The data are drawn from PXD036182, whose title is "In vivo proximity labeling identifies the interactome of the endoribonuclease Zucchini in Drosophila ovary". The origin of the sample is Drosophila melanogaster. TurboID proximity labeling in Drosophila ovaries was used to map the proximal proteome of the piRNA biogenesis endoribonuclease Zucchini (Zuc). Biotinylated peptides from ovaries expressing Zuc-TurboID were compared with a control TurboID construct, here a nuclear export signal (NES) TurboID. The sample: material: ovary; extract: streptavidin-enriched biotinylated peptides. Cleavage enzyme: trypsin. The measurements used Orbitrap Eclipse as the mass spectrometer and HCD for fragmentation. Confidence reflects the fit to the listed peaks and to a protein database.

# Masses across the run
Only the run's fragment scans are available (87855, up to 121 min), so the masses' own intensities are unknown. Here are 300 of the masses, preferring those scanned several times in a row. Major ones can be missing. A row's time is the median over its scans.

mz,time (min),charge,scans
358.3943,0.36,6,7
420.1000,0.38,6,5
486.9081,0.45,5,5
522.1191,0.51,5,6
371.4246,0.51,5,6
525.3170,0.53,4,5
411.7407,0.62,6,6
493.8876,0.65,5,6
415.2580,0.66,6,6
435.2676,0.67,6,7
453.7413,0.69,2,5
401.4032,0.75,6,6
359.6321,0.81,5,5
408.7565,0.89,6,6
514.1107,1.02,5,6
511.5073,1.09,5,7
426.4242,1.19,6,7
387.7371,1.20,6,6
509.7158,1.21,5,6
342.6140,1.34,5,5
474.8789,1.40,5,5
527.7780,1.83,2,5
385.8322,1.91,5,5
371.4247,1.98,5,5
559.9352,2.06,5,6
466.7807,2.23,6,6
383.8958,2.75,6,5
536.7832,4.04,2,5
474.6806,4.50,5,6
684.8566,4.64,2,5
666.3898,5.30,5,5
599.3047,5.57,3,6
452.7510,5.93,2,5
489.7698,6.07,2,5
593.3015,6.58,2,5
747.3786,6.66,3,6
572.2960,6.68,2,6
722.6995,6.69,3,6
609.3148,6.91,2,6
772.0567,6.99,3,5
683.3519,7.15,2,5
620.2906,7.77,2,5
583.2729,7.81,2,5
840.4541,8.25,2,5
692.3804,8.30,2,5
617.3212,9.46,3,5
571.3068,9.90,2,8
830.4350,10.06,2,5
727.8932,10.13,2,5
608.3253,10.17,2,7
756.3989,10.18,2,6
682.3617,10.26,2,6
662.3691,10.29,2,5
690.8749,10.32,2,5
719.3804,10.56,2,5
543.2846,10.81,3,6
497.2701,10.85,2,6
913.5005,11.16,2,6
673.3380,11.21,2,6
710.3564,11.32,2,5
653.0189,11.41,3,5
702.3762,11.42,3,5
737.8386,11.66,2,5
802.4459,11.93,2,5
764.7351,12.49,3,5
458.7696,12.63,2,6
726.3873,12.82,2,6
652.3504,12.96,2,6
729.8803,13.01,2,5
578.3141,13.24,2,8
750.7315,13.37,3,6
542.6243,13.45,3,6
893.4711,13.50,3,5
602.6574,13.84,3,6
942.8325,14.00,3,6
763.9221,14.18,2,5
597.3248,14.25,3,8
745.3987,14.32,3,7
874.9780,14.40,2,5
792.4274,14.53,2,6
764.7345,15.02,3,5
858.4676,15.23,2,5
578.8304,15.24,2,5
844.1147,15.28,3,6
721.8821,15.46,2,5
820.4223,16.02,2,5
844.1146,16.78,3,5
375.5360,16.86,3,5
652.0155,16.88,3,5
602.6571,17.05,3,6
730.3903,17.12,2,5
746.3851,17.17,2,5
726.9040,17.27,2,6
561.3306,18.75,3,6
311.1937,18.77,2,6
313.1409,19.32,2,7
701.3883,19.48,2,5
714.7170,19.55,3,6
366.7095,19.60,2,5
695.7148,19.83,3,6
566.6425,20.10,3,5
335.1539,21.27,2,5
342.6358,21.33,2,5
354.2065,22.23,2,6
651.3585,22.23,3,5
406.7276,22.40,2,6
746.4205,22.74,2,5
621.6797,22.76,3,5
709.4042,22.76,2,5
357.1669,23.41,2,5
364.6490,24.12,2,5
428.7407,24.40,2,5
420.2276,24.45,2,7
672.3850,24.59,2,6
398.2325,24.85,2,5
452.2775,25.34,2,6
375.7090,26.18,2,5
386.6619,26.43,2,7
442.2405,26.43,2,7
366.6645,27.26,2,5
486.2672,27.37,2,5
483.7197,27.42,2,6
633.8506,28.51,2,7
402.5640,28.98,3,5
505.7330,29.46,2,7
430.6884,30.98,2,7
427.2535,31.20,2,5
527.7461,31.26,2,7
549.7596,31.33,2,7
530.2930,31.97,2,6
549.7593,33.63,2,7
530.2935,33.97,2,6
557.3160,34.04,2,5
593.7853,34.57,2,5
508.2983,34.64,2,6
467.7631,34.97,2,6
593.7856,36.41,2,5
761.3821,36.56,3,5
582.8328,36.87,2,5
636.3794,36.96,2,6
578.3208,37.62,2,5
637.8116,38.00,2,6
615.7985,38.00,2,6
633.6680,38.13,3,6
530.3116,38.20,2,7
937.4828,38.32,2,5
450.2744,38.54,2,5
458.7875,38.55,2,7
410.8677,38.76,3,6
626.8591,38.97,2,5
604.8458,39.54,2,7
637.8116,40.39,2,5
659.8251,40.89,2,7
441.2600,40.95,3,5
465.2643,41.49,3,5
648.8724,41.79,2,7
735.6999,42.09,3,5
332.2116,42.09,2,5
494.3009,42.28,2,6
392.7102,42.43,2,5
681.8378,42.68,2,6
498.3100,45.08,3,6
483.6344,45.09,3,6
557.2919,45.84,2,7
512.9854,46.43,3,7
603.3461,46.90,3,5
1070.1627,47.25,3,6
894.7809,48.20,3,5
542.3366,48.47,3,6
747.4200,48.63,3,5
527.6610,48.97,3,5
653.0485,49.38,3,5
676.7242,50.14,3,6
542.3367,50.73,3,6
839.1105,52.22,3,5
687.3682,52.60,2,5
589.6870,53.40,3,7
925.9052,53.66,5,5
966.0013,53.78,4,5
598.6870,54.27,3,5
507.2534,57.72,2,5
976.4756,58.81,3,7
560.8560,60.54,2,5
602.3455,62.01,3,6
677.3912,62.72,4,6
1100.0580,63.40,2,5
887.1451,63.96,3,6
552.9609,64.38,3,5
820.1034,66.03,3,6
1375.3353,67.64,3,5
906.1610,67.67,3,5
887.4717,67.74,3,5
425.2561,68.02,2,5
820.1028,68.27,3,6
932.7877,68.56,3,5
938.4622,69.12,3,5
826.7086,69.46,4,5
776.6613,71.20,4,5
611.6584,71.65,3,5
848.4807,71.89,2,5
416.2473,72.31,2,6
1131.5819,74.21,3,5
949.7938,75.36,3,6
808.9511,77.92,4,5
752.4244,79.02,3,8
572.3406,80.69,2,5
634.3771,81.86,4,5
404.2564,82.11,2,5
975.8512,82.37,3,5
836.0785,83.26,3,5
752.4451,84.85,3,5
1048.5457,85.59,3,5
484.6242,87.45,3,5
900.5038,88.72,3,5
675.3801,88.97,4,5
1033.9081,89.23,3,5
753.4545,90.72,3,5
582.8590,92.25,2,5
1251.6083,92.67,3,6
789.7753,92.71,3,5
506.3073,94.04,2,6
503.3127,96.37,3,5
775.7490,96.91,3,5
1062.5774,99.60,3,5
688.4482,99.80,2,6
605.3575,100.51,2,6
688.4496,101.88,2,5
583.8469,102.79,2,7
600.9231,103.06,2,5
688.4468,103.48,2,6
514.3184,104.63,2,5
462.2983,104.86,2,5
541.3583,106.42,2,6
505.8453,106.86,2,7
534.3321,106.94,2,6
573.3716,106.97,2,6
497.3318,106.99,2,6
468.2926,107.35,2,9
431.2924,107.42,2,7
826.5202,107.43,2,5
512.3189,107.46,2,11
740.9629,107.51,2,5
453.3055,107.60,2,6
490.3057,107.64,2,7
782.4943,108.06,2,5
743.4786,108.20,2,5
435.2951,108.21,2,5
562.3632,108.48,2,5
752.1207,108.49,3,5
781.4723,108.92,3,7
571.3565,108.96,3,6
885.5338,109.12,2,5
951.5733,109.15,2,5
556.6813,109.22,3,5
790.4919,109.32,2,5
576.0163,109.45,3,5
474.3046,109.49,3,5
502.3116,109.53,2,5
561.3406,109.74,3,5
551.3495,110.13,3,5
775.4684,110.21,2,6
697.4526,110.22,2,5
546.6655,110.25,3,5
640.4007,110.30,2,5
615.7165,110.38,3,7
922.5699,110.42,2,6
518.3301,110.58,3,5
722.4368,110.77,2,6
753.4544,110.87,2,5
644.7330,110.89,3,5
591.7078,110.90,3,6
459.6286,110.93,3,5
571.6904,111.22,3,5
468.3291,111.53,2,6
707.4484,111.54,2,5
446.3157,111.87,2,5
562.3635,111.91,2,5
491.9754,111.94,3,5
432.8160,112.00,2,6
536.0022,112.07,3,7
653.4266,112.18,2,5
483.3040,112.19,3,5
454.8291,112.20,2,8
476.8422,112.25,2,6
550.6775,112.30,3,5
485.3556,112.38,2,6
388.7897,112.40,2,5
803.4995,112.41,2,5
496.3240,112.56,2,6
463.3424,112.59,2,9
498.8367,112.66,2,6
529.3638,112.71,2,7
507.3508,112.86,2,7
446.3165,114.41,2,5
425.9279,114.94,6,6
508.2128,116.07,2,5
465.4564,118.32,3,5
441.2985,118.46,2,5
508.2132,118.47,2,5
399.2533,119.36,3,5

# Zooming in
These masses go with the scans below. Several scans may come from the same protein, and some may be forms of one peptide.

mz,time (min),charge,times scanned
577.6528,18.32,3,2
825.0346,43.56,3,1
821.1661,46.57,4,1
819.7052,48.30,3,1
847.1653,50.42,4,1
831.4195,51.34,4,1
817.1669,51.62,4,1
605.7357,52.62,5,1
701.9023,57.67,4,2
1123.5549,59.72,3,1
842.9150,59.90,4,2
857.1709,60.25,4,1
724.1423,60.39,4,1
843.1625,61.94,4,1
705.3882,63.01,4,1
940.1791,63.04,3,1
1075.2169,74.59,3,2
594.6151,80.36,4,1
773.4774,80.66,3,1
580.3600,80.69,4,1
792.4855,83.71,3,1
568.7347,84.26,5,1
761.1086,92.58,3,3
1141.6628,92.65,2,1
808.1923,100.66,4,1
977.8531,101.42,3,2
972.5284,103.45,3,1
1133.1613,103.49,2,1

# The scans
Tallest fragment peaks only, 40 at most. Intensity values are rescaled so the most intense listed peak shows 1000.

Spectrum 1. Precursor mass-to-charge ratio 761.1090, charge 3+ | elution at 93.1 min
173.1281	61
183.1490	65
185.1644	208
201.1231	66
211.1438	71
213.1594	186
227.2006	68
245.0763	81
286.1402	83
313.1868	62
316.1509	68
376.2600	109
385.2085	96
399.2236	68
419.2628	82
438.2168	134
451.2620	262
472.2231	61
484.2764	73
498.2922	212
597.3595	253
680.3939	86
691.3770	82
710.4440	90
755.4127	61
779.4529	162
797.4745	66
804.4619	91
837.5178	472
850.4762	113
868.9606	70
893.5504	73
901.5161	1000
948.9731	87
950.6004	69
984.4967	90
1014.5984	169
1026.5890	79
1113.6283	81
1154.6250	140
Annotated peaks: y(6) at 691.3770, y(7) +L at 804.4619, y(8) +P at 901.5161, y(8)^2 at 451.2620, y(9) +L at 1014.5984, b(2) +IV at 213.1594, b(5) +VDA at 498.2922, b(6) +V at 597.3595, b(7) +L at 710.4440, b(8) +S at 797.4745, b(11) +LDE at 1154.6250, y(8)-CH4SO at 837.5178, y(8)-CH4SO^2 at 419.2628, y(9)-CH4SO at 950.6004, a(2) at 185.1644, int LS-CO at 173.1281, int LP-CO at 183.1490, int LS at 201.1231, int LP at 211.1438, int DE at 245.0763, int VDA at 286.1402, int SLD at 316.1509, int VVDA at 385.2085, int DAVL at 399.2236, int PLNM[Oxidation] at 472.2231
Candidate sequences:
1. IVVDAVLSLDELLPLNM[Oxidation]IGIK (99%)

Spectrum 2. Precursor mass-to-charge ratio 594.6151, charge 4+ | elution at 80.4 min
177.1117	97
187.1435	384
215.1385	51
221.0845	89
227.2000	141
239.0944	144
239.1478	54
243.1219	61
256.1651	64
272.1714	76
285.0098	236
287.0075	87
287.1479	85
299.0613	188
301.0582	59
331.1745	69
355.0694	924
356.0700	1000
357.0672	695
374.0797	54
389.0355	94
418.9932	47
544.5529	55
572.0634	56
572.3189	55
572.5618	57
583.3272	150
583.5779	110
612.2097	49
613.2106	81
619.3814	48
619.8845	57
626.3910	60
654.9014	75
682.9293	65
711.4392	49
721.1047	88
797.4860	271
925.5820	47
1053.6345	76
Annotated peaks: y(2) +PR at 272.1714, y(7) at 797.4860, y(9) +AK[Carbamidomethyl] at 1053.6345, y(11)^2 +AI at 619.3814, y(12)^2 +A at 654.9014, y(13)^2 +I at 711.4392, y(20)^3 at 721.1047, b(2) +TI at 215.1385, a(2) at 187.1435, y(11)^2 isotope at 619.8845
Candidate sequences:
1. TIAGKEQLLIAAIAK[Carbamidomethyl]GLEIIPR (25%)
2. TIAGK[Carbamidomethyl]EQLLIAAIAKGLEIIPR (5%)
The doubt is over which residue is modified.

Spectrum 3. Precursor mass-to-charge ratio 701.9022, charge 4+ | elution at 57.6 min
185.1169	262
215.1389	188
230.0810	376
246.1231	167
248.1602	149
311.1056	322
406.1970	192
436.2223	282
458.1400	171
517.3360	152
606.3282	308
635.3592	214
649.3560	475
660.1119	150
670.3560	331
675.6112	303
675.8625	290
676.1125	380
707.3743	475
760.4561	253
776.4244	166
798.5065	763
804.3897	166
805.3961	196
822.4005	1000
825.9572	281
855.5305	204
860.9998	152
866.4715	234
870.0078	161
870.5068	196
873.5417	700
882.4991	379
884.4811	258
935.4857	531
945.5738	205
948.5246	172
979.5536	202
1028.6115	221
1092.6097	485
Annotated peaks: y(2) +TK at 248.1602, y(4) +GM at 436.2223, y(6) +GI at 606.3282, y(7) +T at 707.3743, y(8) +D at 822.4005, y(9) +I at 935.4857, b(3) +ELY at 406.1970, b(6) +IKL at 760.4561, b(7) +I at 873.5417, y(8)-H2O at 804.3897, b(7)-H2O at 855.5305, b(16)-H2O^2 at 870.0078, b(16)-NH3^2 at 870.5068, a(2) at 215.1389
Candidate sequences:
1. ELYIKLIPNKTAGTLTIIDTGIGMTK (90%)

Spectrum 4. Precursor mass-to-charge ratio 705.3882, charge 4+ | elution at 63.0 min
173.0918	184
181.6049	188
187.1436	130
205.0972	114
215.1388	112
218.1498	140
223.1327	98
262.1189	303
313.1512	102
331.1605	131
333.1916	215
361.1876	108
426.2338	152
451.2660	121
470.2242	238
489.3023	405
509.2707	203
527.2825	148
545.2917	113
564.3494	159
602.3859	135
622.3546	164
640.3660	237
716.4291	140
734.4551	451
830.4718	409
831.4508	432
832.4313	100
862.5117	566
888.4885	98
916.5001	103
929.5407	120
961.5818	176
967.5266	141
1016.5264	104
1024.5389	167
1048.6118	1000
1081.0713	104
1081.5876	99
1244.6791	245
Annotated peaks: y(2) +AK at 218.1498, y(5) +GTI at 489.3023, y(6) +L at 602.3859, y(7) +N at 716.4291, y(8) +N at 830.4718, y(9) +V at 929.5407, y(12) +SDL at 1244.6791, y(18)^2 at 916.5001, y(20)^2 +DT at 1024.5389, y(21)^2 +I at 1081.0713, b(2) +TA at 173.0918, b(4) +GT at 331.1605, b(6) +LT at 545.2917, b(4)-H2O at 313.1512, b(5)-H2O at 426.2338, b(6)-H2O at 527.2825, b(7)-H2O at 640.3660, int TL-CO at 187.1436, int TL at 215.1388
Candidate sequences:
1. TAGTLTIIDTGIGMTKSDLVNNLGTIAK (99%)
Probably co-isolated: GFGVSVQGIIIYR, 2+, precursor 704.90. Ions: b(2) at 205.0972, b(3) at 262.1189, b(4) at 361.1876, y(3) at 451.2660, y(4) at 564.3494, y(6) at 734.4551, y(7) at 862.5117, y(8) at 961.5818, y(9) at 1048.6118

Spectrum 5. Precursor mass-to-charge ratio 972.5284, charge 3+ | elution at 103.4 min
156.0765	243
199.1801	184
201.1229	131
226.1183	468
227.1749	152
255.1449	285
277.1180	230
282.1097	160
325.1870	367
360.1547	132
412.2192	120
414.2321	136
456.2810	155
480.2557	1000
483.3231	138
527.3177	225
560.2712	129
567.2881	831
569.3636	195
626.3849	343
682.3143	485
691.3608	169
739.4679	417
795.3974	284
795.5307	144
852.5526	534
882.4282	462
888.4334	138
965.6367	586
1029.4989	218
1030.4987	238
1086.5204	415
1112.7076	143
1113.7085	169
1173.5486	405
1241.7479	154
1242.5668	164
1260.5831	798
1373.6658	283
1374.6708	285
Annotated peaks: y(1) +H at 156.0765, y(2) +V at 255.1449, y(4) +PQ at 480.2557, y(5) +S at 567.2881, y(6) +D at 682.3143, y(7) +L at 795.3974, y(8) +S at 882.4282, y(9) +F at 1029.4989, y(10) +G at 1086.5204, y(11) +S at 1173.5486, y(12) +S at 1260.5831, y(13) +L at 1373.6658, b(4) at 414.2321, b(5) +L at 527.3177, b(6) +V at 626.3849, b(7) +I at 739.4679, b(8) +L at 852.5526, b(9) +L at 965.6367, b(9)^2 at 483.3231, b(10) +F at 1112.7076, b(11) +E at 1241.7479, y(12)-H2O at 1242.5668, int IL-CO at 199.1801, int SL at 201.1229, int PQ at 226.1183, int IL at 227.1749, int FE at 277.1180, int PQV at 325.1870, int SPQV at 412.2192, int VKDL at 456.2810, y(9) isotope at 1030.4987, b(10) isotope at 1113.7085, y(13) isotope at 1374.6708
Candidate sequences:
1. AVKDLVILLFETSLLSSGFSLDSPQVH (99%)

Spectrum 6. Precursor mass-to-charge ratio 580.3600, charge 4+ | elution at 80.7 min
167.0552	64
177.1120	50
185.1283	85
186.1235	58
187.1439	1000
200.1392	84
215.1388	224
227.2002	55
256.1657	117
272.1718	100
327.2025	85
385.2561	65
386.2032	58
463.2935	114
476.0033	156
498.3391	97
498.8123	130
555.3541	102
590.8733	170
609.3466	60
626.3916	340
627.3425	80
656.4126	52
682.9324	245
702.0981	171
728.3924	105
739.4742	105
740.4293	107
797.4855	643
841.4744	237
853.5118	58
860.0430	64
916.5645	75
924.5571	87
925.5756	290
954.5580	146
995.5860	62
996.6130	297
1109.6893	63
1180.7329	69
Annotated peaks: y(2) +PR at 272.1718, y(3) +I at 385.2561, y(4) +I at 498.3391, y(7) +GLE at 797.4855, y(8) +K at 925.5756, y(8)^2 at 463.2935, y(9) +A at 996.6130, y(9)^2 at 498.8123, y(10) +I at 1109.6893, y(10)^2 at 555.3541, y(11) +A at 1180.7329, y(11)^2 at 590.8733, y(12)^2 +A at 626.3916, y(13)^2 +I at 682.9324, y(14)^2 +L at 739.4742, y(16)^2 +QL at 860.0430, y(17)^2 +E at 924.5571, y(20)^3 +AGK at 702.0981, b(2) +TI at 215.1388, b(7) at 728.3924, b(8) +L at 841.4744, b(9) +L at 954.5580, a(2) at 187.1439, int IA at 185.1283, int GK at 186.1235, int AK at 200.1392, int IAA at 256.1657, int AAIA at 327.2025, int KEQ at 386.2032
Candidate sequences:
1. TIAGKEQLLIAAIAKGLEIIPR (99%)

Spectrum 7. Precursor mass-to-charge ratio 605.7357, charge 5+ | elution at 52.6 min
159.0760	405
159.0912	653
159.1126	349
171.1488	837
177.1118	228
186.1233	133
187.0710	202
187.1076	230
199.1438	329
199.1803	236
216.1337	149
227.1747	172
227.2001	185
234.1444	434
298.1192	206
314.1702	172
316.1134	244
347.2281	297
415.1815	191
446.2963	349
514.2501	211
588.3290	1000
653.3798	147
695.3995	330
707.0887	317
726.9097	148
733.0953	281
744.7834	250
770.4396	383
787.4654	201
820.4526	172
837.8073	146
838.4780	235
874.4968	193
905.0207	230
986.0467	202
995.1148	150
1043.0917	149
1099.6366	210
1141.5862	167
Annotated peaks: y(2) +SK at 234.1444, y(3) +L at 347.2281, y(4) +V at 446.2963, y(8) at 787.4654, y(9) +S at 874.4968, y(14)^2 at 726.9097, y(18)^2 at 986.0467, y(19)^3 +L at 695.3995, y(20)^3 +I at 733.0953, y(22)^3 +WQ at 837.8073, b(2) +VV at 199.1438, b(3) +D at 314.1702, b(5) +AE at 514.2501, y(2)-H2O at 216.1337, y(8)-NH3 at 770.4396, a(2) at 171.1488, int DA-CO at 159.0760, int DA at 187.0710, int IL-CO at 199.1803, int IL at 227.1747, int DAE at 316.1134, int VDAE at 415.1815, immonium W at 159.0912
Candidate sequences:
1. VVDAEWQILYNKLAKIHESGANVVLSK (90%)

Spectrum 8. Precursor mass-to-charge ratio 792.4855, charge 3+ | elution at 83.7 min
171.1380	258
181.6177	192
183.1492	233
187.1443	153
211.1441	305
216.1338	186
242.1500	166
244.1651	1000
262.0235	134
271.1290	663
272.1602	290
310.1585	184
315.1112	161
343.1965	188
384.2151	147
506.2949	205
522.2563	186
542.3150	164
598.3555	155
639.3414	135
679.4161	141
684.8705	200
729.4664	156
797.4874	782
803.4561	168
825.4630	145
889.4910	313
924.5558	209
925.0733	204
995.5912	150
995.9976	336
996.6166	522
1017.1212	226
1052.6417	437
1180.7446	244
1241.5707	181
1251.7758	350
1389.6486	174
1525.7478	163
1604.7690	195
Annotated peaks: y(7) at 797.4874, y(9) +AK at 996.6166, y(11) +AI at 1180.7446, y(12) +A at 1251.7758, y(19)^2 at 1017.1212, b(2) +[Carbamidomethyl]-TI at 272.1602, b(3) +A at 343.1965, b(9)^2 at 506.2949, b(11)^2 +IA at 598.3555, b(20)^2 at 1052.6417, b(6)-H2O at 639.3414, a(2) at 244.1651, int IP-CO at 183.1492, int IP at 211.1441, int QL at 242.1500
Candidate sequences:
1. [Carbamidomethyl]-TIAGKEQLLIAAIAKGLEIIPR (25%)

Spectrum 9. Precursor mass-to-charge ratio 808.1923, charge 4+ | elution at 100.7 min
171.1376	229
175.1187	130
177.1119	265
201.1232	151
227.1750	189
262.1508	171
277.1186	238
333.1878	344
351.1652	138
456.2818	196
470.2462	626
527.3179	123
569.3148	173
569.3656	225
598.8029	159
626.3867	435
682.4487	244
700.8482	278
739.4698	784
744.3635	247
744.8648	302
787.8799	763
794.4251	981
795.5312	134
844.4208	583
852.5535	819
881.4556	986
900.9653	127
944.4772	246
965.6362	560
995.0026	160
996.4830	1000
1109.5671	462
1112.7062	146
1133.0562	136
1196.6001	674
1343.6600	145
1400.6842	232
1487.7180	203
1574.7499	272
Compared with scan 5, the neutral mass is about 314.18 Da heavier. Recurring here: scan 5's b(5), b(6), b(7), b(8), b(9) and b(10). Moved by the same mass: that scan's y(1) to 470.2462 (y(4) here), y(2) to 569.3148 (y(5) here), y(4) to 794.4251 (y(7) here), y(5) to 881.4556 (y(8) here), y(6) to 996.4830 (y(9) here).
Annotated peaks: y(1) +R at 175.1187, y(2) +S at 262.1508, y(3) +A at 333.1878, y(4) +H at 470.2462, y(5) +V at 569.3148, y(7) +PQ at 794.4251, y(8) +S at 881.4556, y(9) +D at 996.4830, y(10) +L at 1109.5671, y(11) +S at 1196.6001, y(11)^2 at 598.8029, y(12) +F at 1343.6600, y(13) +G at 1400.6842, y(13)^2 at 700.8482, y(14) +S at 1487.7180, y(14)^2 at 744.3635, y(15) +S at 1574.7499, y(15)^2 at 787.8799, y(16)^2 +L at 844.4208, y(17)^2 +L at 900.9653, y(18)^2 +S at 944.4772, y(19)^2 +T at 995.0026, y(21)^2 +FE at 1133.0562, b(5) at 527.3179, b(6) +V at 626.3867, b(7) +I at 739.4698, b(8) +L at 852.5535, b(9) +L at 965.6362, b(10) +F at 1112.7062, int SL at 201.1232, int IL at 227.1750, int FE at 277.1186, int VKDL at 456.2818, y(14)^2 isotope at 744.8648
Candidate sequences:
1. AVKDLVILLFETSLLSSGFSLDSPQVHASR (99%)

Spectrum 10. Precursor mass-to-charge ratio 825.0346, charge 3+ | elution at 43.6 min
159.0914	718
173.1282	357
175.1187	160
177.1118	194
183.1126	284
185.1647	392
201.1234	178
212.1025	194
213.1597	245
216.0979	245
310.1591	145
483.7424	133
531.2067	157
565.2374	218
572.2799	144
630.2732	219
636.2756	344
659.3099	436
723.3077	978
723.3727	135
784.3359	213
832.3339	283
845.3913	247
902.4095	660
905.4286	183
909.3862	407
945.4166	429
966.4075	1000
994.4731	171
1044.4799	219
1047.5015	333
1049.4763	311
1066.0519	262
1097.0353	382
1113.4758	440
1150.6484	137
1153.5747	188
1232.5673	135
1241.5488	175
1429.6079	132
Annotated peaks: y(1) +R at 175.1187, y(4) +NM[Oxidation]E at 565.2374, y(5) +A at 636.2756, y(6) +S at 723.3077, y(7) +W at 909.3862, y(8) +G at 966.4075, y(9) +F at 1113.4758, y(12) +TSQ at 1429.6079, b(2) +LV at 213.1597, b(7) at 832.3339, b(8) +I at 945.4166, b(9) +V at 1044.4799, b(11) +TS at 1232.5673, y(5)-CH4SO at 572.2799, y(6)-CH4SO at 659.3099, y(7)-CH4SO at 845.3913, y(8)-CH4SO at 902.4095, y(9)-CH4SO at 1049.4763, a(2) at 185.1647, int VT-CO at 173.1282, int VT-H2O at 183.1126, int VT at 201.1234, int SQ at 216.0979, int PC[Carbamidomethyl]C[Carbamidomethyl]I at 531.2067, int PC[Carbamidomethyl]C[Carbamidomethyl]IV at 630.2732, immonium W at 159.0914
Candidate sequences:
1. LVDSPC[Carbamidomethyl]C[Carbamidomethyl]IVTSQFGWSANM[Oxidation]ER (99%)

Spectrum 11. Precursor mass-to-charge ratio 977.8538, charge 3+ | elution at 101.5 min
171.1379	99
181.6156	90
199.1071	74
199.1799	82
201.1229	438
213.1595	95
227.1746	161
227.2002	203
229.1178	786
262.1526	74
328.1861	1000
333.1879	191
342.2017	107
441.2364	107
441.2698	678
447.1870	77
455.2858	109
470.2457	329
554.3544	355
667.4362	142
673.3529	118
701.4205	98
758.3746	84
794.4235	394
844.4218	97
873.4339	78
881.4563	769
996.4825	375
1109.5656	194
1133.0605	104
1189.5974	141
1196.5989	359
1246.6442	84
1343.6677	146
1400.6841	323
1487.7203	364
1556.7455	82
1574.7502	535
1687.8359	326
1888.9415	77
Against scan 9, the neutral mass is about 298.20 Da lighter. Shared peaks include scan 9's y(10), y(11), y(12), y(13), y(14), y(15), y(16)^2 and y(21)^2. Shifted by that mass: scan 9's b(5) to 229.1178 (b(2) here), b(6) to 328.1861 (b(3) here), b(7) to 441.2698 (b(4) here), b(8) to 554.3544 (b(5) here), b(9) to 667.4362 (b(6) here).
Annotated peaks: y(2) +SR at 262.1526, y(3) +A at 333.1879, y(4) +H at 470.2457, y(7) +PQV at 794.4235, y(8) +S at 881.4563, y(8)^2 at 441.2364, y(9) +D at 996.4825, y(10) +L at 1109.5656, y(11) +S at 1196.5989, y(12) +F at 1343.6677, y(13) +G at 1400.6841, y(14) +S at 1487.7203, y(15) +S at 1574.7502, y(16) +L at 1687.8359, y(16)^2 at 844.4218, y(21)^2 at 1133.0605, y(22)^2 +L at 1189.5974, b(2) +DL at 229.1178, b(3) +V at 328.1861, b(4) +I at 441.2698, b(5) +L at 554.3544, b(6) +L at 667.4362, y(15)-H2O at 1556.7455, a(2) at 201.1229, int IL-CO at 199.1799, int LV at 213.1595, int IL at 227.1746
Candidate sequences:
1. DLVILLFETSLLSSGFSLDSPQVHASR (99%)

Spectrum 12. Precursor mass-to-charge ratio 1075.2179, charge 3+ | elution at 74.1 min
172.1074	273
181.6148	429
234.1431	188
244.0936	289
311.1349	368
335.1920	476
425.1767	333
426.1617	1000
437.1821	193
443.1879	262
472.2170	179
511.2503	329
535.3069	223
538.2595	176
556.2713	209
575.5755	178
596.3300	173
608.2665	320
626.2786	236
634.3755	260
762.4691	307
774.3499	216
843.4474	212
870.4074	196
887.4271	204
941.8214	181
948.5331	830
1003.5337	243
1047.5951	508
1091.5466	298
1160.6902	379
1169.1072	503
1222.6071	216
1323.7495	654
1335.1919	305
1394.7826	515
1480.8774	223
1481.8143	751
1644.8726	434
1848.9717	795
Annotated peaks: y(2) +SK at 234.1431, y(3) +T at 335.1920, y(5) +TV at 535.3069, y(6) +V at 634.3755, y(7) +K at 762.4691, y(9) +AD at 948.5331, y(10) +V at 1047.5951, y(11) +L at 1160.6902, y(12) +Y at 1323.7495, y(13) +A at 1394.7826, y(14) +S at 1481.8143, y(15) +Y at 1644.8726, y(17) +GF at 1848.9717, y(22)^2 at 1169.1072, b(5) at 443.1879, b(6) +I at 556.2713, b(8) +SM at 774.3499, b(9) +I at 887.4271, b(4)-NH3 at 311.1349, b(5)-H2O at 425.1767, b(5)-NH3 at 426.1617, b(6)-H2O at 538.2595, b(7)-NH3 at 626.2786, b(9)-NH3 at 870.4074, a(2) at 172.1074, int GAD at 244.0936
Candidate sequences:
1. QAGADISMIGQFGVGFYSAYLVADKVTVTSK (99%)

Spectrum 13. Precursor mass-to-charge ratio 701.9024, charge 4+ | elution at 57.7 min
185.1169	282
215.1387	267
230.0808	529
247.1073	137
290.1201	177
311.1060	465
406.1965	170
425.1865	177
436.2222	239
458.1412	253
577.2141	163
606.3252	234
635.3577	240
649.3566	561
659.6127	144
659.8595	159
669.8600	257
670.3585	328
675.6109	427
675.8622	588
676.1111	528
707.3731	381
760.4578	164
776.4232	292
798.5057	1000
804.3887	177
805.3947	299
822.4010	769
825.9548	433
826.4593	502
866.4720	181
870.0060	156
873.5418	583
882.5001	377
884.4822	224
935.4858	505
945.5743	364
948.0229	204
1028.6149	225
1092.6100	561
The same precursor as scan 3 and at about the same time. Recurring here: scan 3's b(3), b(6), b(7), y(4), y(6), y(7), y(8) and y(9).
Annotated peaks: y(4) at 436.2222, y(6) +GI at 606.3252, y(7) +T at 707.3731, y(8) +D at 822.4010, y(9) +I at 935.4858, b(3) +ELY at 406.1965, b(6) +IKL at 760.4578, b(7) +I at 873.5418, y(8)-H2O at 804.3887, b(16)-H2O^2 at 870.0060, a(2) at 215.1387
Candidate sequences:
1. ELYIKLIPNKTAGTLTIIDTGIGMTK (90%)

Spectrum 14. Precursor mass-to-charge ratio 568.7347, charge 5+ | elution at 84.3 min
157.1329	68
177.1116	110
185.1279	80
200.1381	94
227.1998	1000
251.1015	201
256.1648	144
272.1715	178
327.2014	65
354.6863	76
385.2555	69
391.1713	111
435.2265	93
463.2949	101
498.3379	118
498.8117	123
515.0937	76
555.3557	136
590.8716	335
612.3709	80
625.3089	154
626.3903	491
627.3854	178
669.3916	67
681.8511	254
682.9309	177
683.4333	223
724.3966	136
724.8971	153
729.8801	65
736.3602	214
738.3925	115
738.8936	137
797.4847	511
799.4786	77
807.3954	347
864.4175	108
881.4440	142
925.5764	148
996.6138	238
Against scan 6, the neutral mass is about 521.23 Da heavier. Shared peaks include scan 6's y(8), y(8)^2, y(9), y(9)^2, y(10)^2, y(11)^2, y(12)^2 and y(13)^2. Shifted by that mass: that scan's b(2) to 736.3602 (b(6) here).
Annotated peaks: y(2) +PR at 272.1715, y(3) +I at 385.2555, y(4) +I at 498.3379, y(5) +E at 627.3854, y(7) +GL at 797.4847, y(8) +K at 925.5764, y(8)^2 at 463.2949, y(9) +A at 996.6138, y(9)^2 at 498.8117, y(10)^2 +I at 555.3557, y(11)^2 +A at 590.8716, y(12)^2 +A at 626.3903, y(13)^2 +I at 682.9309, b(6) at 736.3602, b(7) +A at 807.3954, b(8) +G at 864.4175, b(11)^2 +KEQ at 625.3089, b(12)^2 +L at 681.8511, b(13)^2 +L at 738.3925, b(13)-NH3^2 at 729.8801, a(2) at 251.1015, int IA-CO at 157.1329, int IA at 185.1279, int AK at 200.1381, int IAA at 256.1648, int AAIA at 327.2014, y(13)^2 isotope at 683.4333, b(13)^2 isotope at 738.8936
Candidate sequences:
1. DYSRTIAGKEQLLIAAIAKGLEIIPR (99%)

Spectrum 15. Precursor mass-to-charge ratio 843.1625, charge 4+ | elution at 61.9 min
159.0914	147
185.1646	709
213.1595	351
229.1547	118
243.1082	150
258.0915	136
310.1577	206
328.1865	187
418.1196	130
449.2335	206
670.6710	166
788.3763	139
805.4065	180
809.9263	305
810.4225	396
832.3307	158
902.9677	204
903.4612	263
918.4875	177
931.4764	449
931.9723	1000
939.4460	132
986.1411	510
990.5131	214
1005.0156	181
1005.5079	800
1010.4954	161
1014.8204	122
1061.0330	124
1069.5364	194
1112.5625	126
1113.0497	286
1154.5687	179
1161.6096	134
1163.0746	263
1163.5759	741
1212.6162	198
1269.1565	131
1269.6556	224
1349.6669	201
Annotated peaks: y(14)^2 at 810.4225, y(15)^2 +W at 903.4612, y(16)^2 +G at 931.9723, y(17)^2 +F at 1005.5079, y(17)^3 at 670.6710, y(18)^2 +Q at 1069.5364, y(19)^2 +S at 1113.0497, y(20)^2 +T at 1163.5759, y(22)^2 +IV at 1269.6556, y(23)^2 +C[Carbamidomethyl] at 1349.6669, y(26)^3 +SPC[Carbamidomethyl] at 1014.8204, b(2) +LV at 213.1595, b(3) +D at 328.1865, b(7) at 832.3307, y(20)-H2O^2 at 1154.5687, a(2) at 185.1646, int PC[Carbamidomethyl] at 258.0915, int PC[Carbamidomethyl]C[Carbamidomethyl] at 418.1196, immonium W at 159.0914
Candidate sequences:
1. LVDSPC[Carbamidomethyl]C[Carbamidomethyl]IVTSQFGWSAN[Deamidated]MERIMKAQALR (40%)
2. LVDSPC[Carbamidomethyl]C[Carbamidomethyl]IVTSQFGWSANMERIMKAQ[Deamidated]ALR (35%)
3. LVDSPC[Carbamidomethyl]C[Carbamidomethyl]IVTSQ[Deamidated]FGWSANMERIMKAQALR (5%)
The doubt is over which residue is modified.

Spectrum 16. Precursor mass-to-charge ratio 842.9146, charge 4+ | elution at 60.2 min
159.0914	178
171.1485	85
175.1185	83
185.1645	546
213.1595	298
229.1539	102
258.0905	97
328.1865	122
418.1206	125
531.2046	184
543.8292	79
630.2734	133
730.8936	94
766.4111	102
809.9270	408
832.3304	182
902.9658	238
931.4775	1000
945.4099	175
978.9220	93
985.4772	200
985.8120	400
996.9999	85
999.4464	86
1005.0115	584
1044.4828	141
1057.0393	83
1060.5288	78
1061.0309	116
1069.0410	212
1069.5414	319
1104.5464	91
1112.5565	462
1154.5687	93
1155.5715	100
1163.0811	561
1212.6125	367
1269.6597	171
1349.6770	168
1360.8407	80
Against scan 10, this peptide measures about 895.55 Da heavier. Shared peaks include scan 10's b(2), b(7), b(8), b(9) and y(1).
Annotated peaks: y(1) +R at 175.1185, y(9)^2 at 543.8292, y(12)^2 +NME at 730.8936, y(13)^2 +A at 766.4111, y(14)^2 +S at 809.9270, y(15)^2 +W at 902.9658, y(16)^2 +G at 931.4775, y(17)^2 +F at 1005.0115, y(18)^2 +Q at 1069.0410, y(19)^2 +S at 1112.5565, y(20)^2 +T at 1163.0811, y(21)^2 +V at 1212.6125, y(25)^3 at 985.4772, b(2) +LV at 213.1595, b(3) +D at 328.1865, b(7) at 832.3304, b(8) +I at 945.4099, b(9) +V at 1044.4828, y(18)-NH3^2 at 1060.5288, y(20)-NH3^2 at 1154.5687, a(2) at 185.1645, int PC[Carbamidomethyl] at 258.0905, int PC[Carbamidomethyl]C[Carbamidomethyl] at 418.1206, int PC[Carbamidomethyl]C[Carbamidomethyl]I at 531.2046, int PC[Carbamidomethyl]C[Carbamidomethyl]IV at 630.2734, immonium W at 159.0914, y(25)^3 isotope at 985.8120, y(18)-NH3^2 isotope at 1061.0309, y(18)^2 isotope at 1069.5414
Candidate sequences:
1. LVDSPC[Carbamidomethyl]C[Carbamidomethyl]IVTSQFGWSANMERIMKAQALR (99%)

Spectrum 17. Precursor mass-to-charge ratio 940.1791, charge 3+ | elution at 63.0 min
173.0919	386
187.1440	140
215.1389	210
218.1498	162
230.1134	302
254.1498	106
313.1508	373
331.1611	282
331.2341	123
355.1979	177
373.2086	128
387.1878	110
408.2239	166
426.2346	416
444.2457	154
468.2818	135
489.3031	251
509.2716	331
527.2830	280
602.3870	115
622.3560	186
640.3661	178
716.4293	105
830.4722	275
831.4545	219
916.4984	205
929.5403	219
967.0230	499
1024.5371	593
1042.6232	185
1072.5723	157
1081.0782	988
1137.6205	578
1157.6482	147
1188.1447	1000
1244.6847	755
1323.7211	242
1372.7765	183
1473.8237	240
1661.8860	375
The same neutral mass as scan 4, in a different charge state and at about the same time. Recurring here: scan 4's y(6), y(7), y(8), y(9), y(12), y(18)^2, y(20)^2 and y(21)^2.
Annotated peaks: y(2) +AK at 218.1498, y(3) +I at 331.2341, y(5) +GT at 489.3031, y(6) +L at 602.3870, y(7) +N at 716.4293, y(8) +N at 830.4722, y(9) +V at 929.5403, y(10) +L at 1042.6232, y(12) +SD at 1244.6847, y(13) +K at 1372.7765, y(14) +T at 1473.8237, y(18)^2 at 916.4984, y(19)^2 +T at 967.0230, y(20)^2 +D at 1024.5371, y(21)^2 +I at 1081.0782, y(22)^2 +I at 1137.6205, y(23)^2 +T at 1188.1447, y(26)^2 +GTL at 1323.7211, b(2) +TA at 173.0919, b(3) +G at 230.1134, b(4) +T at 331.1611, b(5) +L at 444.2457, b(12) at 1157.6482, b(17) at 1661.8860, y(21)-NH3^2 at 1072.5723, b(4)-H2O at 313.1508, b(5)-H2O at 426.2346, b(6)-H2O at 527.2830, b(7)-H2O at 640.3661, int TL-CO at 187.1440, int TL at 215.1389, int GTLT at 373.2086, int IDTG at 387.1878
Candidate sequences:
1. TAGTLTIIDTGIGMTKSDLVNNLGTIAK (99%)

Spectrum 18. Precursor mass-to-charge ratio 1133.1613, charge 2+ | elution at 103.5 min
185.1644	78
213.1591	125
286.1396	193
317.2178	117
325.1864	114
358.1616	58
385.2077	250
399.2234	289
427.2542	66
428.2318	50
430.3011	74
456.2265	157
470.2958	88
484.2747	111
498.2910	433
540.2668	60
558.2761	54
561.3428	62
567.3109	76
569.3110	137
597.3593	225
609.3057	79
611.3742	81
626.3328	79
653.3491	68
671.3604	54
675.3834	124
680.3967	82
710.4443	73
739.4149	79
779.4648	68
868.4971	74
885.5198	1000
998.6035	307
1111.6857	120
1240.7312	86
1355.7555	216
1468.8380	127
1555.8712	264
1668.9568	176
Relative to scan 1, the neutral mass is about 16.00 Da lighter. Shared peaks include that scan's b(2), b(5), b(6) and b(7). Moved by the same mass: that scan's y(6) to 675.3834, y(8) to 885.5198, y(9) to 998.6035.
Annotated peaks: y(3) +GIK at 317.2178, y(4) +I at 430.3011, y(5) +M at 561.3428, y(6) +N at 675.3834, y(8) +PL at 885.5198, y(9) +L at 998.6035, y(10) +L at 1111.6857, y(11) +E at 1240.7312, y(12) +D at 1355.7555, y(13) +L at 1468.8380, y(14) +S at 1555.8712, y(15) +L at 1668.9568, b(2) +IV at 213.1591, b(4) +VD at 427.2542, b(5) +A at 498.2910, b(6) +V at 597.3593, b(7) +L at 710.4443, y(8)-NH3 at 868.4971, b(8)-H2O at 779.4648, a(2) at 185.1644, a(5) at 470.2958, int VDA at 286.1396, int PLN at 325.1864, int LDE at 358.1616, int VVDA at 385.2077, int DAVL at 399.2234, int PLNM at 456.2265, int PLNMI at 569.3110, int PLNMIG at 626.3328
Candidate sequences:
1. IVVDAVLSLDELLPLNMIGIK (99%)

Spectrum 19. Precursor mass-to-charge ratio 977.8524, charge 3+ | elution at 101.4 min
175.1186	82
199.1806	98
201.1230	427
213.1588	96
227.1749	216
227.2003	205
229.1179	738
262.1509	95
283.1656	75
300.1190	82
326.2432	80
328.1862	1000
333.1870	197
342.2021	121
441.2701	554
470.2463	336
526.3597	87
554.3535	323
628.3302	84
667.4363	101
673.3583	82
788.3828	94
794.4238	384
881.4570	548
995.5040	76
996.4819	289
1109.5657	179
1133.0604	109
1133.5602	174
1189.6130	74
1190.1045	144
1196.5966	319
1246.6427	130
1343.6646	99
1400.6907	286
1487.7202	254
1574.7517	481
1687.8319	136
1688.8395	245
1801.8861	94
The same precursor as scan 11 and at about the same time. Shared peaks include scan 11's y(10), y(11), y(12), y(13), y(14), y(15), y(16) and y(21)^2.
Annotated peaks: y(1) +R at 175.1186, y(2) +S at 262.1509, y(3) +A at 333.1870, y(4) +H at 470.2463, y(7) +PQV at 794.4238, y(8) +S at 881.4570, y(9) +D at 996.4819, y(10) +L at 1109.5657, y(11) +S at 1196.5966, y(12) +F at 1343.6646, y(13) +G at 1400.6907, y(14) +S at 1487.7202, y(15) +S at 1574.7517, y(16) +L at 1687.8319, y(21)^2 at 1133.0604, b(2) +DL at 229.1179, b(3) +V at 328.1862, b(4) +I at 441.2701, b(5) +L at 554.3535, b(6) +L at 667.4363, a(2) at 201.1230, a(5) at 526.3597, int IL-CO at 199.1806, int LV at 213.1588, int IL at 227.1749, int DSP at 300.1190, int LVI at 326.2432, y(21)^2 isotope at 1133.5602, y(16) isotope at 1688.8395
Candidate sequences:
1. DLVILLFETSLLSSGFSLDSPQVHASR (99%)

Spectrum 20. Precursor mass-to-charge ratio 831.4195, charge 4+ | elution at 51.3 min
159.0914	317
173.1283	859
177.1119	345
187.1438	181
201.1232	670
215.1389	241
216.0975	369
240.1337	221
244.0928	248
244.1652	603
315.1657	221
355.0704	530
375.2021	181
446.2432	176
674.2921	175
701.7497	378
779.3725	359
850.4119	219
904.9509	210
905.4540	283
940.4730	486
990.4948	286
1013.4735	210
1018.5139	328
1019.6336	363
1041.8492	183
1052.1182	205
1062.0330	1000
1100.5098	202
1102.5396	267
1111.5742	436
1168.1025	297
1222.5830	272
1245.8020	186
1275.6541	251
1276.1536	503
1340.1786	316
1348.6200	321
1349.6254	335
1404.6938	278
Annotated peaks: y(2) +PK at 244.1652, y(4) +MA at 446.2432, y(7) +GFE at 779.3725, y(8) +A at 850.4119, y(9) +Y at 1013.4735, y(10) +S at 1100.5098, y(12) +TF at 1348.6200, y(15)^2 +FKK[Carbamidomethyl] at 904.9509, y(16)^2 +A at 940.4730, y(18)^2 +GV at 1018.5139, y(19)^2 +S at 1062.0330, y(20)^2 +V at 1111.5742, y(21)^2 +L at 1168.1025, y(23)^2 +SQ at 1275.6541, y(24)^2 +E at 1340.1786, y(25)^2 +E at 1404.6938, b(2) +VT at 201.1232, b(4) +GG at 315.1657, b(3)-H2O at 240.1337, a(2) at 173.1283, int SQ at 216.0975, int GVAF at 375.2021, y(15)^2 isotope at 905.4540, y(23)^2 isotope at 1276.1536, y(12) isotope at 1349.6254
Candidate sequences:
1. VTGGSLEESQLVSGVAFKK[Carbamidomethyl]TFSYAGFEMAPK (35%)
2. VTGGSLEESQLVSGVAFK[Carbamidomethyl]KTFSYAGFEMAPK (35%)
The doubt is over which residue is modified.

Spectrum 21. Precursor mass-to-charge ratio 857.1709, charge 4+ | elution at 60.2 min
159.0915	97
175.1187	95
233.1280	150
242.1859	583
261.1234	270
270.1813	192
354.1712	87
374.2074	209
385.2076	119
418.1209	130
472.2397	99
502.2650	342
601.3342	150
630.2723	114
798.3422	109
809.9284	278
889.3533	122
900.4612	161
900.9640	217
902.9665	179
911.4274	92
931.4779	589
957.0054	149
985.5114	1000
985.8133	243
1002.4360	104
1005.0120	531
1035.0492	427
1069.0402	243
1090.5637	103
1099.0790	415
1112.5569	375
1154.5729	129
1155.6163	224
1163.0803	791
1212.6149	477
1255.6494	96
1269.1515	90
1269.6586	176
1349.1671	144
Relative to scan 16, this peptide measures about 57.03 Da heavier. Recurring here: that scan's y(14)^2, y(15)^2, y(16)^2, y(17)^2, y(18)^2, y(19)^2, y(20)^2 and y(21)^2. Shifted by that mass: that scan's b(2) to 270.1813, b(3) to 385.2076, b(7) to 889.3533, b(8) to 1002.4360.
Annotated peaks: y(1) +R at 175.1187, y(14)^2 at 809.9284, y(15)^2 +W at 902.9665, y(16)^2 +G at 931.4779, y(17)^2 +F at 1005.0120, y(18)^2 +Q at 1069.0402, y(19)^2 +S at 1112.5569, y(20)^2 +T at 1163.0803, y(21)^2 +V at 1212.6149, y(22)^2 +I at 1269.1515, y(23)^2 +C[Carbamidomethyl] at 1349.1671, b(2) +[Carbamidomethyl]-LV at 270.1813, b(3) +D at 385.2076, b(4) +S at 472.2397, b(7) +PC[Carbamidomethyl]C[Carbamidomethyl] at 889.3533, b(8) +I at 1002.4360, y(20)-NH3^2 at 1154.5729, a(2) at 242.1859, int PC[Carbamidomethyl]C[Carbamidomethyl] at 418.1209, int PC[Carbamidomethyl]C[Carbamidomethyl]IV at 630.2723, immonium W at 159.0915, y(22)^2 isotope at 1269.6586
Candidate sequences:
1. [Carbamidomethyl]-LVDSPC[Carbamidomethyl]C[Carbamidomethyl]IVTSQFGWSANMERIMKAQALR (70%)

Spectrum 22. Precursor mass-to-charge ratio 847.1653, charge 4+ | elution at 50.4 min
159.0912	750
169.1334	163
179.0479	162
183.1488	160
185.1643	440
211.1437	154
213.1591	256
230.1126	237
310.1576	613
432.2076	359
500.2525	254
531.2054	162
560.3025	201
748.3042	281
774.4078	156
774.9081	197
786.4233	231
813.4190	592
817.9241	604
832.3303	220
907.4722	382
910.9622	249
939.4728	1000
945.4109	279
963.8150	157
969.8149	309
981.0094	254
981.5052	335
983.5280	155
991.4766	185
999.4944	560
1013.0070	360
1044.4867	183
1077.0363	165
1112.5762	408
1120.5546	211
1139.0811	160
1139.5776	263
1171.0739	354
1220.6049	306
Annotated peaks: y(13)^2 at 774.4078, y(14)^2 +S at 817.9241, y(15)^2 +W at 910.9622, y(16)^2 +G at 939.4728, y(17)^2 +F at 1013.0070, y(18)^2 +Q at 1077.0363, y(19)^2 +S at 1120.5546, y(20)^2 +T at 1171.0739, y(21)^2 +V at 1220.6049, b(2) +LV at 213.1591, b(7) at 832.3303, b(8) +I at 945.4109, b(9) +V at 1044.4867, y(16)-CH4SO^2 at 907.4722, y(17)-CH4SO^2 at 981.0094, y(20)-CH4SO^2 at 1139.0811, a(2) at 185.1643, int PC[Carbamidomethyl]C[Carbamidomethyl]I at 531.2054, immonium W at 159.0912, y(13)^2 isotope at 774.9081, y(17)-CH4SO^2 isotope at 981.5052, y(20)-CH4SO^2 isotope at 1139.5776
Candidate sequences:
1. LVDSPC[Carbamidomethyl]C[Carbamidomethyl]IVTSQFGWSANMERIM[Oxidation]KAQALR as its M+1 isotope (55%)
2. LVDSPC[Carbamidomethyl]C[Carbamidomethyl]IVTSQFGWSANM[Oxidation]ERIMKAQALR as its M+1 isotope (30%)
The doubt is over which residue is modified.

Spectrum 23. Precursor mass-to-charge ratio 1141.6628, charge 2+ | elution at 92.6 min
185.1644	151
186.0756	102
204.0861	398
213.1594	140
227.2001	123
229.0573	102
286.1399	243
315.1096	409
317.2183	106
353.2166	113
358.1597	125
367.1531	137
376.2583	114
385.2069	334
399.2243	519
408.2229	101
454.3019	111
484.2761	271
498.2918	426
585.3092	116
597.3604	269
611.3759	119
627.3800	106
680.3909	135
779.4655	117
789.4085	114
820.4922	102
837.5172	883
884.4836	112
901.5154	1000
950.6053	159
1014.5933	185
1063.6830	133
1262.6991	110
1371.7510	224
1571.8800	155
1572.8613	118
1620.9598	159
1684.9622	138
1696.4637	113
Annotated peaks: y(3) +GIK at 317.2183, y(8) at 901.5154, y(9) +L at 1014.5933, y(12) +DEL at 1371.7510, y(14) +SL at 1571.8800, y(15) +L at 1684.9622, b(2) +IV at 213.1594, b(5) +VDA at 498.2918, b(6) +V at 597.3604, y(6)-CH4SO at 627.3800, y(8)-CH4SO at 837.5172, y(8)-NH3 at 884.4836, y(9)-CH4SO at 950.6053, y(10)-CH4SO at 1063.6830, y(15)-CH4SO at 1620.9598, b(8)-H2O at 779.4655, a(2) at 185.1644, int VDA at 286.1399, int LDE at 358.1597, int VVDA at 385.2069, int DAVL at 399.2243, int PLNM[Oxidation]I at 585.3092
Candidate sequences:
1. IVVDAVLSLDELLPLNM[Oxidation]IGIK as its M+1 isotope (90%)

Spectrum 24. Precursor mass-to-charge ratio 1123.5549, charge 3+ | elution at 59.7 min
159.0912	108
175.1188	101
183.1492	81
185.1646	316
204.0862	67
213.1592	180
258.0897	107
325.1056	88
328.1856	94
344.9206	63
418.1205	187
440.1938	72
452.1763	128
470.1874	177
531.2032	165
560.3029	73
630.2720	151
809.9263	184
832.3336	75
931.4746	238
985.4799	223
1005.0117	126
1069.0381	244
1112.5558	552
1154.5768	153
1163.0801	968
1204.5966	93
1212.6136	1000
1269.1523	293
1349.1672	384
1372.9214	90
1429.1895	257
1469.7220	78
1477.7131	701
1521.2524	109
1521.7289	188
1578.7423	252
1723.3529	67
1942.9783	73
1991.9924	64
The same neutral mass as scan 16, in a different charge state and at about the same time. Recurring here: scan 16's y(1), y(14)^2, y(16)^2, y(17)^2, y(18)^2, y(19)^2, y(20)^2 and y(21)^2.
Annotated peaks: y(1) +R at 175.1188, y(14)^2 at 809.9263, y(16)^2 +GW at 931.4746, y(17)^2 +F at 1005.0117, y(18)^2 +Q at 1069.0381, y(19)^2 +S at 1112.5558, y(20)^2 +T at 1163.0801, y(21)^2 +V at 1212.6136, y(22)^2 +I at 1269.1523, y(23)^2 +C[Carbamidomethyl] at 1349.1672, y(24)^2 +C[Carbamidomethyl] at 1429.1895, y(25)^2 +P at 1477.7131, y(27)^2 +DS at 1578.7423, b(2) +LV at 213.1592, b(3) +D at 328.1856, b(7) at 832.3336, y(17)-NH3 at 1991.9924, y(20)-NH3^2 at 1154.5768, a(2) at 185.1646, int PC[Carbamidomethyl] at 258.0897, int PC[Carbamidomethyl]C[Carbamidomethyl] at 418.1205, int PC[Carbamidomethyl]C[Carbamidomethyl]I at 531.2032, int PC[Carbamidomethyl]C[Carbamidomethyl]IV at 630.2720, immonium W at 159.0912
Candidate sequences:
1. LVDSPC[Carbamidomethyl]C[Carbamidomethyl]IVTSQFGWSANMERIMKAQALR (99%)

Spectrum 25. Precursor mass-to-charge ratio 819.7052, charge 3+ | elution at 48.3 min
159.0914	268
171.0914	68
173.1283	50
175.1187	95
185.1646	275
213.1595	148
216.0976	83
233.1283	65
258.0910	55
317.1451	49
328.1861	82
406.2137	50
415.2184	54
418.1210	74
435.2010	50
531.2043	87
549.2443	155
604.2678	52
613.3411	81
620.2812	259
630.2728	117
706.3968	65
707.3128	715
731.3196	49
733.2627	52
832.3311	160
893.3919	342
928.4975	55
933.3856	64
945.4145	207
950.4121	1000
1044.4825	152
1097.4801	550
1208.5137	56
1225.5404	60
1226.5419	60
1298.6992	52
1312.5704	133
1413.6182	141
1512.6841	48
Relative to scan 10, the neutral mass is about 15.99 Da lighter. Recurring here: scan 10's b(2), b(7), b(8), b(9) and y(1). Moved by the same mass: that scan's y(4) to 549.2443, y(5) to 620.2812, y(6) to 707.3128, y(7) to 893.3919, y(8) to 950.4121.
Annotated peaks: y(1) +R at 175.1187, y(3) +ME at 435.2010, y(4) +N at 549.2443, y(5) +A at 620.2812, y(6) +S at 707.3128, y(7) +W at 893.3919, y(8) +G at 950.4121, y(9) +F at 1097.4801, y(10) +Q at 1225.5404, y(11) +S at 1312.5704, y(12) +T at 1413.6182, y(13) +V at 1512.6841, b(2) +LV at 213.1595, b(3) +D at 328.1861, b(4) +S at 415.2184, b(7) +PC[Carbamidomethyl]C[Carbamidomethyl] at 832.3311, b(8) +I at 945.4145, b(9) +V at 1044.4825, y(8)-NH3 at 933.3856, y(10)-NH3 at 1208.5137, y(10)-H2O^2 at 604.2678, a(2) at 185.1646, int SQ at 216.0976, int PC[Carbamidomethyl] at 258.0910, int TSQ at 317.1451, int PC[Carbamidomethyl]C[Carbamidomethyl] at 418.1210, int PC[Carbamidomethyl]C[Carbamidomethyl]I at 531.2043, int PC[Carbamidomethyl]C[Carbamidomethyl]IV at 630.2728, int PC[Carbamidomethyl]C[Carbamidomethyl]IVT at 731.3196, immonium W at 159.0914, y(10) isotope at 1226.5419
Candidate sequences:
1. LVDSPC[Carbamidomethyl]C[Carbamidomethyl]IVTSQFGWSANMER (99%)

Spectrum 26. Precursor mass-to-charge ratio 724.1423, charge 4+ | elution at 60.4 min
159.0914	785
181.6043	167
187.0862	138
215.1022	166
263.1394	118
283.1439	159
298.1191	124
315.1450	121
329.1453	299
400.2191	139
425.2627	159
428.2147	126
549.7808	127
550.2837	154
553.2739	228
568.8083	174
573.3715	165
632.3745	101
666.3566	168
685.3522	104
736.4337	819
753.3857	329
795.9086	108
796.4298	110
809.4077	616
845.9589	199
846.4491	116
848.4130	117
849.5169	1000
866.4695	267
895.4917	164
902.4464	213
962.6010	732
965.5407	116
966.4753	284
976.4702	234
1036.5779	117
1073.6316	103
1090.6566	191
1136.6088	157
Annotated peaks: y(5) at 573.3715, y(6) +Y at 736.4337, y(7) +L at 849.5169, y(7)^2 at 425.2627, y(8) +I at 962.6010, y(9) +Q at 1090.6566, y(13)^2 at 796.4298, y(14)^2 +V at 845.9589, y(15)^2 +V at 895.4917, b(2) +VD at 215.1022, b(3) +N at 329.1453, b(4) +V at 428.2147, b(6) +KE at 685.3522, b(7) +Y at 848.4130, b(8) +Q at 976.4702, b(14)^2 at 809.4077, b(15)^2 +W at 902.4464, b(16)^2 +Q at 966.4753, y(9)-NH3 at 1073.6316, a(4) at 400.2191, int WQ at 315.1450, immonium W at 159.0914
Candidate sequences:
1. VDNVKEYQKVVDAEWQILYNKLAK (99%)

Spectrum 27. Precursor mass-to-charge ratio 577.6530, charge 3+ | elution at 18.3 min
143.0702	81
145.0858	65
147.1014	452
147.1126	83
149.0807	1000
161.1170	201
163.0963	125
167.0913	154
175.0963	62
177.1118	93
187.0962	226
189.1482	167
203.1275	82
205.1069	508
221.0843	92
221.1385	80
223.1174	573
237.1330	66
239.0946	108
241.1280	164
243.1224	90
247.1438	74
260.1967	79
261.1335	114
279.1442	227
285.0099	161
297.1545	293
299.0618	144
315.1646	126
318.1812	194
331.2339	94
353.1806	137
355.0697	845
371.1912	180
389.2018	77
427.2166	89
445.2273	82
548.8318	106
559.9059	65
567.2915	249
Annotated peaks: none
Candidate sequences: not identified

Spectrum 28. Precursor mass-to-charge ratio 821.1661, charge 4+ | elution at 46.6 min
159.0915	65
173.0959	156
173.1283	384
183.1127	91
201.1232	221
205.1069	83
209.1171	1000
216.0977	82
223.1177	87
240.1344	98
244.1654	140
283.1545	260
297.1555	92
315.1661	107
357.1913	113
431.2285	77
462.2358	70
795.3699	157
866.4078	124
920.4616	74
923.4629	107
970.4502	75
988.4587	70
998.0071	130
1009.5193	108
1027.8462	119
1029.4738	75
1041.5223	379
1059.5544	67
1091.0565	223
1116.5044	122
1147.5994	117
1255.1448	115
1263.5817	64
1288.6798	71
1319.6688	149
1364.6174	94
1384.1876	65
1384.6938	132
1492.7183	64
Annotated peaks: y(2) +PK at 244.1654, y(4) +M[Oxidation]A at 462.2358, y(7) +GFE at 795.3699, y(8) +A at 866.4078, y(9) +Y at 1029.4738, y(10) +S at 1116.5044, y(11) +F at 1263.5817, y(12) +T at 1364.6174, y(13) +K at 1492.7183, y(18)^2 at 998.0071, y(19)^2 +S at 1041.5223, y(20)^2 +V at 1091.0565, y(21)^2 +L at 1147.5994, y(23)^2 +SQ at 1255.1448, y(24)^2 +E at 1319.6688, y(25)^2 +E at 1384.1876, y(29)^3 at 1027.8462, b(2) +VT at 201.1232, b(4) +GG at 315.1661, b(10) at 988.4587, y(19)-CH4SO^2 at 1009.5193, b(2)-H2O at 183.1127, b(3)-H2O at 240.1344, b(4)-H2O at 297.1555, b(10)-H2O at 970.4502, a(2) at 173.1283, int SQ at 216.0977, y(25)^2 isotope at 1384.6938
Candidate sequences:
1. VTGGSLEESQLVSGVAFKKTFSYAGFEM[Oxidation]APK (99%)

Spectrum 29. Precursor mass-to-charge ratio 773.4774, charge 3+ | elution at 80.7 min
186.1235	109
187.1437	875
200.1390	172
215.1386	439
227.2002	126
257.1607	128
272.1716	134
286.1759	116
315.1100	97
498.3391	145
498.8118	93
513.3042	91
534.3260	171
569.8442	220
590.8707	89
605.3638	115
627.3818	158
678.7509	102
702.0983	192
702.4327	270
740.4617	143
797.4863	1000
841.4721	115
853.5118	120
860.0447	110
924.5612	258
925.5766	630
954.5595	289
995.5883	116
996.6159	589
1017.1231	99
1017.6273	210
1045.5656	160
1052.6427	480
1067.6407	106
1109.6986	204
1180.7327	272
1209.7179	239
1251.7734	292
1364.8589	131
The same neutral mass as scan 6, in a different charge state and at about the same time. The peaks in common include that scan's y(9), y(9)^2, y(10), y(11), y(11)^2, y(16)^2, y(17)^2 and y(20)^3.
Annotated peaks: y(2) +PR at 272.1716, y(4) +II at 498.3391, y(5) +E at 627.3818, y(6) +L at 740.4617, y(7) +G at 797.4863, y(8) +K at 925.5766, y(9) +A at 996.6159, y(9)^2 at 498.8118, y(10) +I at 1109.6986, y(11) +A at 1180.7327, y(11)^2 at 590.8707, y(12) +A at 1251.7734, y(13) +I at 1364.8589, y(16)^2 +QLL at 860.0447, y(17)^2 +E at 924.5612, y(19)^2 +GK at 1017.1231, y(20)^2 +A at 1052.6427, y(20)^3 at 702.0983, b(2) +TI at 215.1386, b(3) +A at 286.1759, b(8) at 841.4721, b(9) +L at 954.5595, b(10) +I at 1067.6407, b(10)^2 at 534.3260, b(11)^2 +A at 569.8442, b(12) +A at 1209.7179, b(12)^2 at 605.3638, a(2) at 187.1437, int GK at 186.1235, int AK at 200.1390, int AGK at 257.1607, y(20)^3 isotope at 702.4327, y(19)^2 isotope at 1017.6273
Candidate sequences:
1. TIAGKEQLLIAAIAKGLEIIPR (99%)

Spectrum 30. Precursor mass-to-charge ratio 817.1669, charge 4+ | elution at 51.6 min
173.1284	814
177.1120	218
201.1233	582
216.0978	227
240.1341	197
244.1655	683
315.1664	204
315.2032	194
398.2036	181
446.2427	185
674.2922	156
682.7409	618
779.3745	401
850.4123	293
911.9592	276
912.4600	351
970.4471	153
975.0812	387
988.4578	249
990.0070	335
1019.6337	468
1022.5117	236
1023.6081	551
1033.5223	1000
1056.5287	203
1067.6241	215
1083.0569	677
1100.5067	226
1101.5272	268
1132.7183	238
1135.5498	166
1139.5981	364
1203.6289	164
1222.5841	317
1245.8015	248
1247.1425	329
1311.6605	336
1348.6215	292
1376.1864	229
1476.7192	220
Compared with scan 28, the neutral mass is about 16.00 Da lighter. Shared peaks include scan 28's b(2), b(4), b(10) and y(2). Moved by the same mass: scan 28's y(4) to 446.2427, y(7) to 779.3745, y(8) to 850.4123, y(10) to 1100.5067, y(12) to 1348.6215.
Annotated peaks: y(2) +PK at 244.1655, y(3) +A at 315.2032, y(4) +M at 446.2427, y(7) +GFE at 779.3745, y(8) +A at 850.4123, y(10) +SY at 1100.5067, y(12) +TF at 1348.6215, y(13) +K at 1476.7192, y(16)^2 +AFK at 911.9592, y(18)^2 +GV at 990.0070, y(19)^2 +S at 1033.5223, y(20)^2 +V at 1083.0569, y(21)^2 +L at 1139.5981, y(22)^2 +Q at 1203.6289, y(23)^2 +S at 1247.1425, y(24)^2 +E at 1311.6605, y(25)^2 +E at 1376.1864, y(29)^3 at 1022.5117, b(2) +VT at 201.1233, b(4) +GG at 315.1664, b(10) at 988.4578, b(3)-H2O at 240.1341, b(10)-H2O at 970.4471, a(2) at 173.1284, int SQ at 216.0978, y(16)^2 isotope at 912.4600
Candidate sequences:
1. VTGGSLEESQLVSGVAFKKTFSYAGFEMAPK (99%)

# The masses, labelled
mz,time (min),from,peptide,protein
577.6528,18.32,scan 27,unassigned,-
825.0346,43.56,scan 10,LVDSPC[Carbamidomethyl]C[Carbamidomethyl]IVTSQFGWSANM[Oxidation]ER,Hsp83
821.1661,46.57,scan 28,VTGGSLEESQLVSGVAFKKTFSYAGFEM[Oxidation]APK,CCT7
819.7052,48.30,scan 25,LVDSPC[Carbamidomethyl]C[Carbamidomethyl]IVTSQFGWSANMER,Hsp83
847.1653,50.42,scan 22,LVDSPC[Carbamidomethyl]C[Carbamidomethyl]IVTSQFGWSANMERIM[Oxidation]KAQALR as its M+1 isotope (site uncertain),Hsp83
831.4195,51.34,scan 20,VTGGSLEESQLVSGVAFKK[Carbamidomethyl]TFSYAGFEMAPK (only a guess),"CCT7, if the peptide is right"
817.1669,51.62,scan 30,VTGGSLEESQLVSGVAFKKTFSYAGFEMAPK,CCT7
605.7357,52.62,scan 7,VVDAEWQILYNKLAKIHESGANVVLSK,CCT7
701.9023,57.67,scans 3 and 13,ELYIKLIPNKTAGTLTIIDTGIGMTK,Hsp83
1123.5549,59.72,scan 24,LVDSPC[Carbamidomethyl]C[Carbamidomethyl]IVTSQFGWSANMERIMKAQALR,Hsp83
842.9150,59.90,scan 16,LVDSPC[Carbamidomethyl]C[Carbamidomethyl]IVTSQFGWSANMERIMKAQALR,Hsp83
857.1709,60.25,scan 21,[Carbamidomethyl]-LVDSPC[Carbamidomethyl]C[Carbamidomethyl]IVTSQFGWSANMERIMKAQALR (uncertain),"Hsp83, if the peptide is right"
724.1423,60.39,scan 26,VDNVKEYQKVVDAEWQILYNKLAK,CCT7
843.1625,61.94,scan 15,LVDSPC[Carbamidomethyl]C[Carbamidomethyl]IVTSQFGWSAN[Deamidated]MERIMKAQALR (only a guess),"Hsp83, if the peptide is right"
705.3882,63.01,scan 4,TAGTLTIIDTGIGMTKSDLVNNLGTIAK,Hsp83
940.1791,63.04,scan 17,TAGTLTIIDTGIGMTKSDLVNNLGTIAK,Hsp83
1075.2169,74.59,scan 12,QAGADISMIGQFGVGFYSAYLVADKVTVTSK,Hsp83
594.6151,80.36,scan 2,TIAGKEQLLIAAIAK[Carbamidomethyl]GLEIIPR (only a guess),"CCT7, if the peptide is right"
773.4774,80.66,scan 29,TIAGKEQLLIAAIAKGLEIIPR,CCT7
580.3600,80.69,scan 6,TIAGKEQLLIAAIAKGLEIIPR,CCT7
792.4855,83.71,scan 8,[Carbamidomethyl]-TIAGKEQLLIAAIAKGLEIIPR (only a guess),"CCT7, if the peptide is right"
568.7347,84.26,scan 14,DYSRTIAGKEQLLIAAIAKGLEIIPR,CCT7
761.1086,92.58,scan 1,IVVDAVLSLDELLPLNM[Oxidation]IGIK,CCT7
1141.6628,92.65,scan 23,IVVDAVLSLDELLPLNM[Oxidation]IGIK as its M+1 isotope,CCT7
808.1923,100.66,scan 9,AVKDLVILLFETSLLSSGFSLDSPQVHASR,Hsp83
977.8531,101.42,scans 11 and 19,DLVILLFETSLLSSGFSLDSPQVHASR,Hsp83
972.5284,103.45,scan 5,AVKDLVILLFETSLLSSGFSLDSPQVH,Hsp83
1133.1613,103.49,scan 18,IVVDAVLSLDELLPLNMIGIK,CCT7

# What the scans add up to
- Scans 1, 6, 7, 14, 18, 23, 26, 28, 29 and 30: 6 peptides of T-complex protein 1 subunit eta (CCT7, Q9VHL2). These scans cover residues 177-197, 199-229, 256-291 and 421-446 of its 544 residues. Scans 2, 8 and 20 may belong here too.
- Scans 3, 4, 5, 9, 10, 11, 12, 13, 16, 17, 19, 22, 24 and 25: 8 peptides of Heat shock protein 83 (Hsp83, P02828). These scans cover residues 63-100, 111-141, 577-605 and 643-672 of its 717 residues. Scans 15 and 21 may belong here too.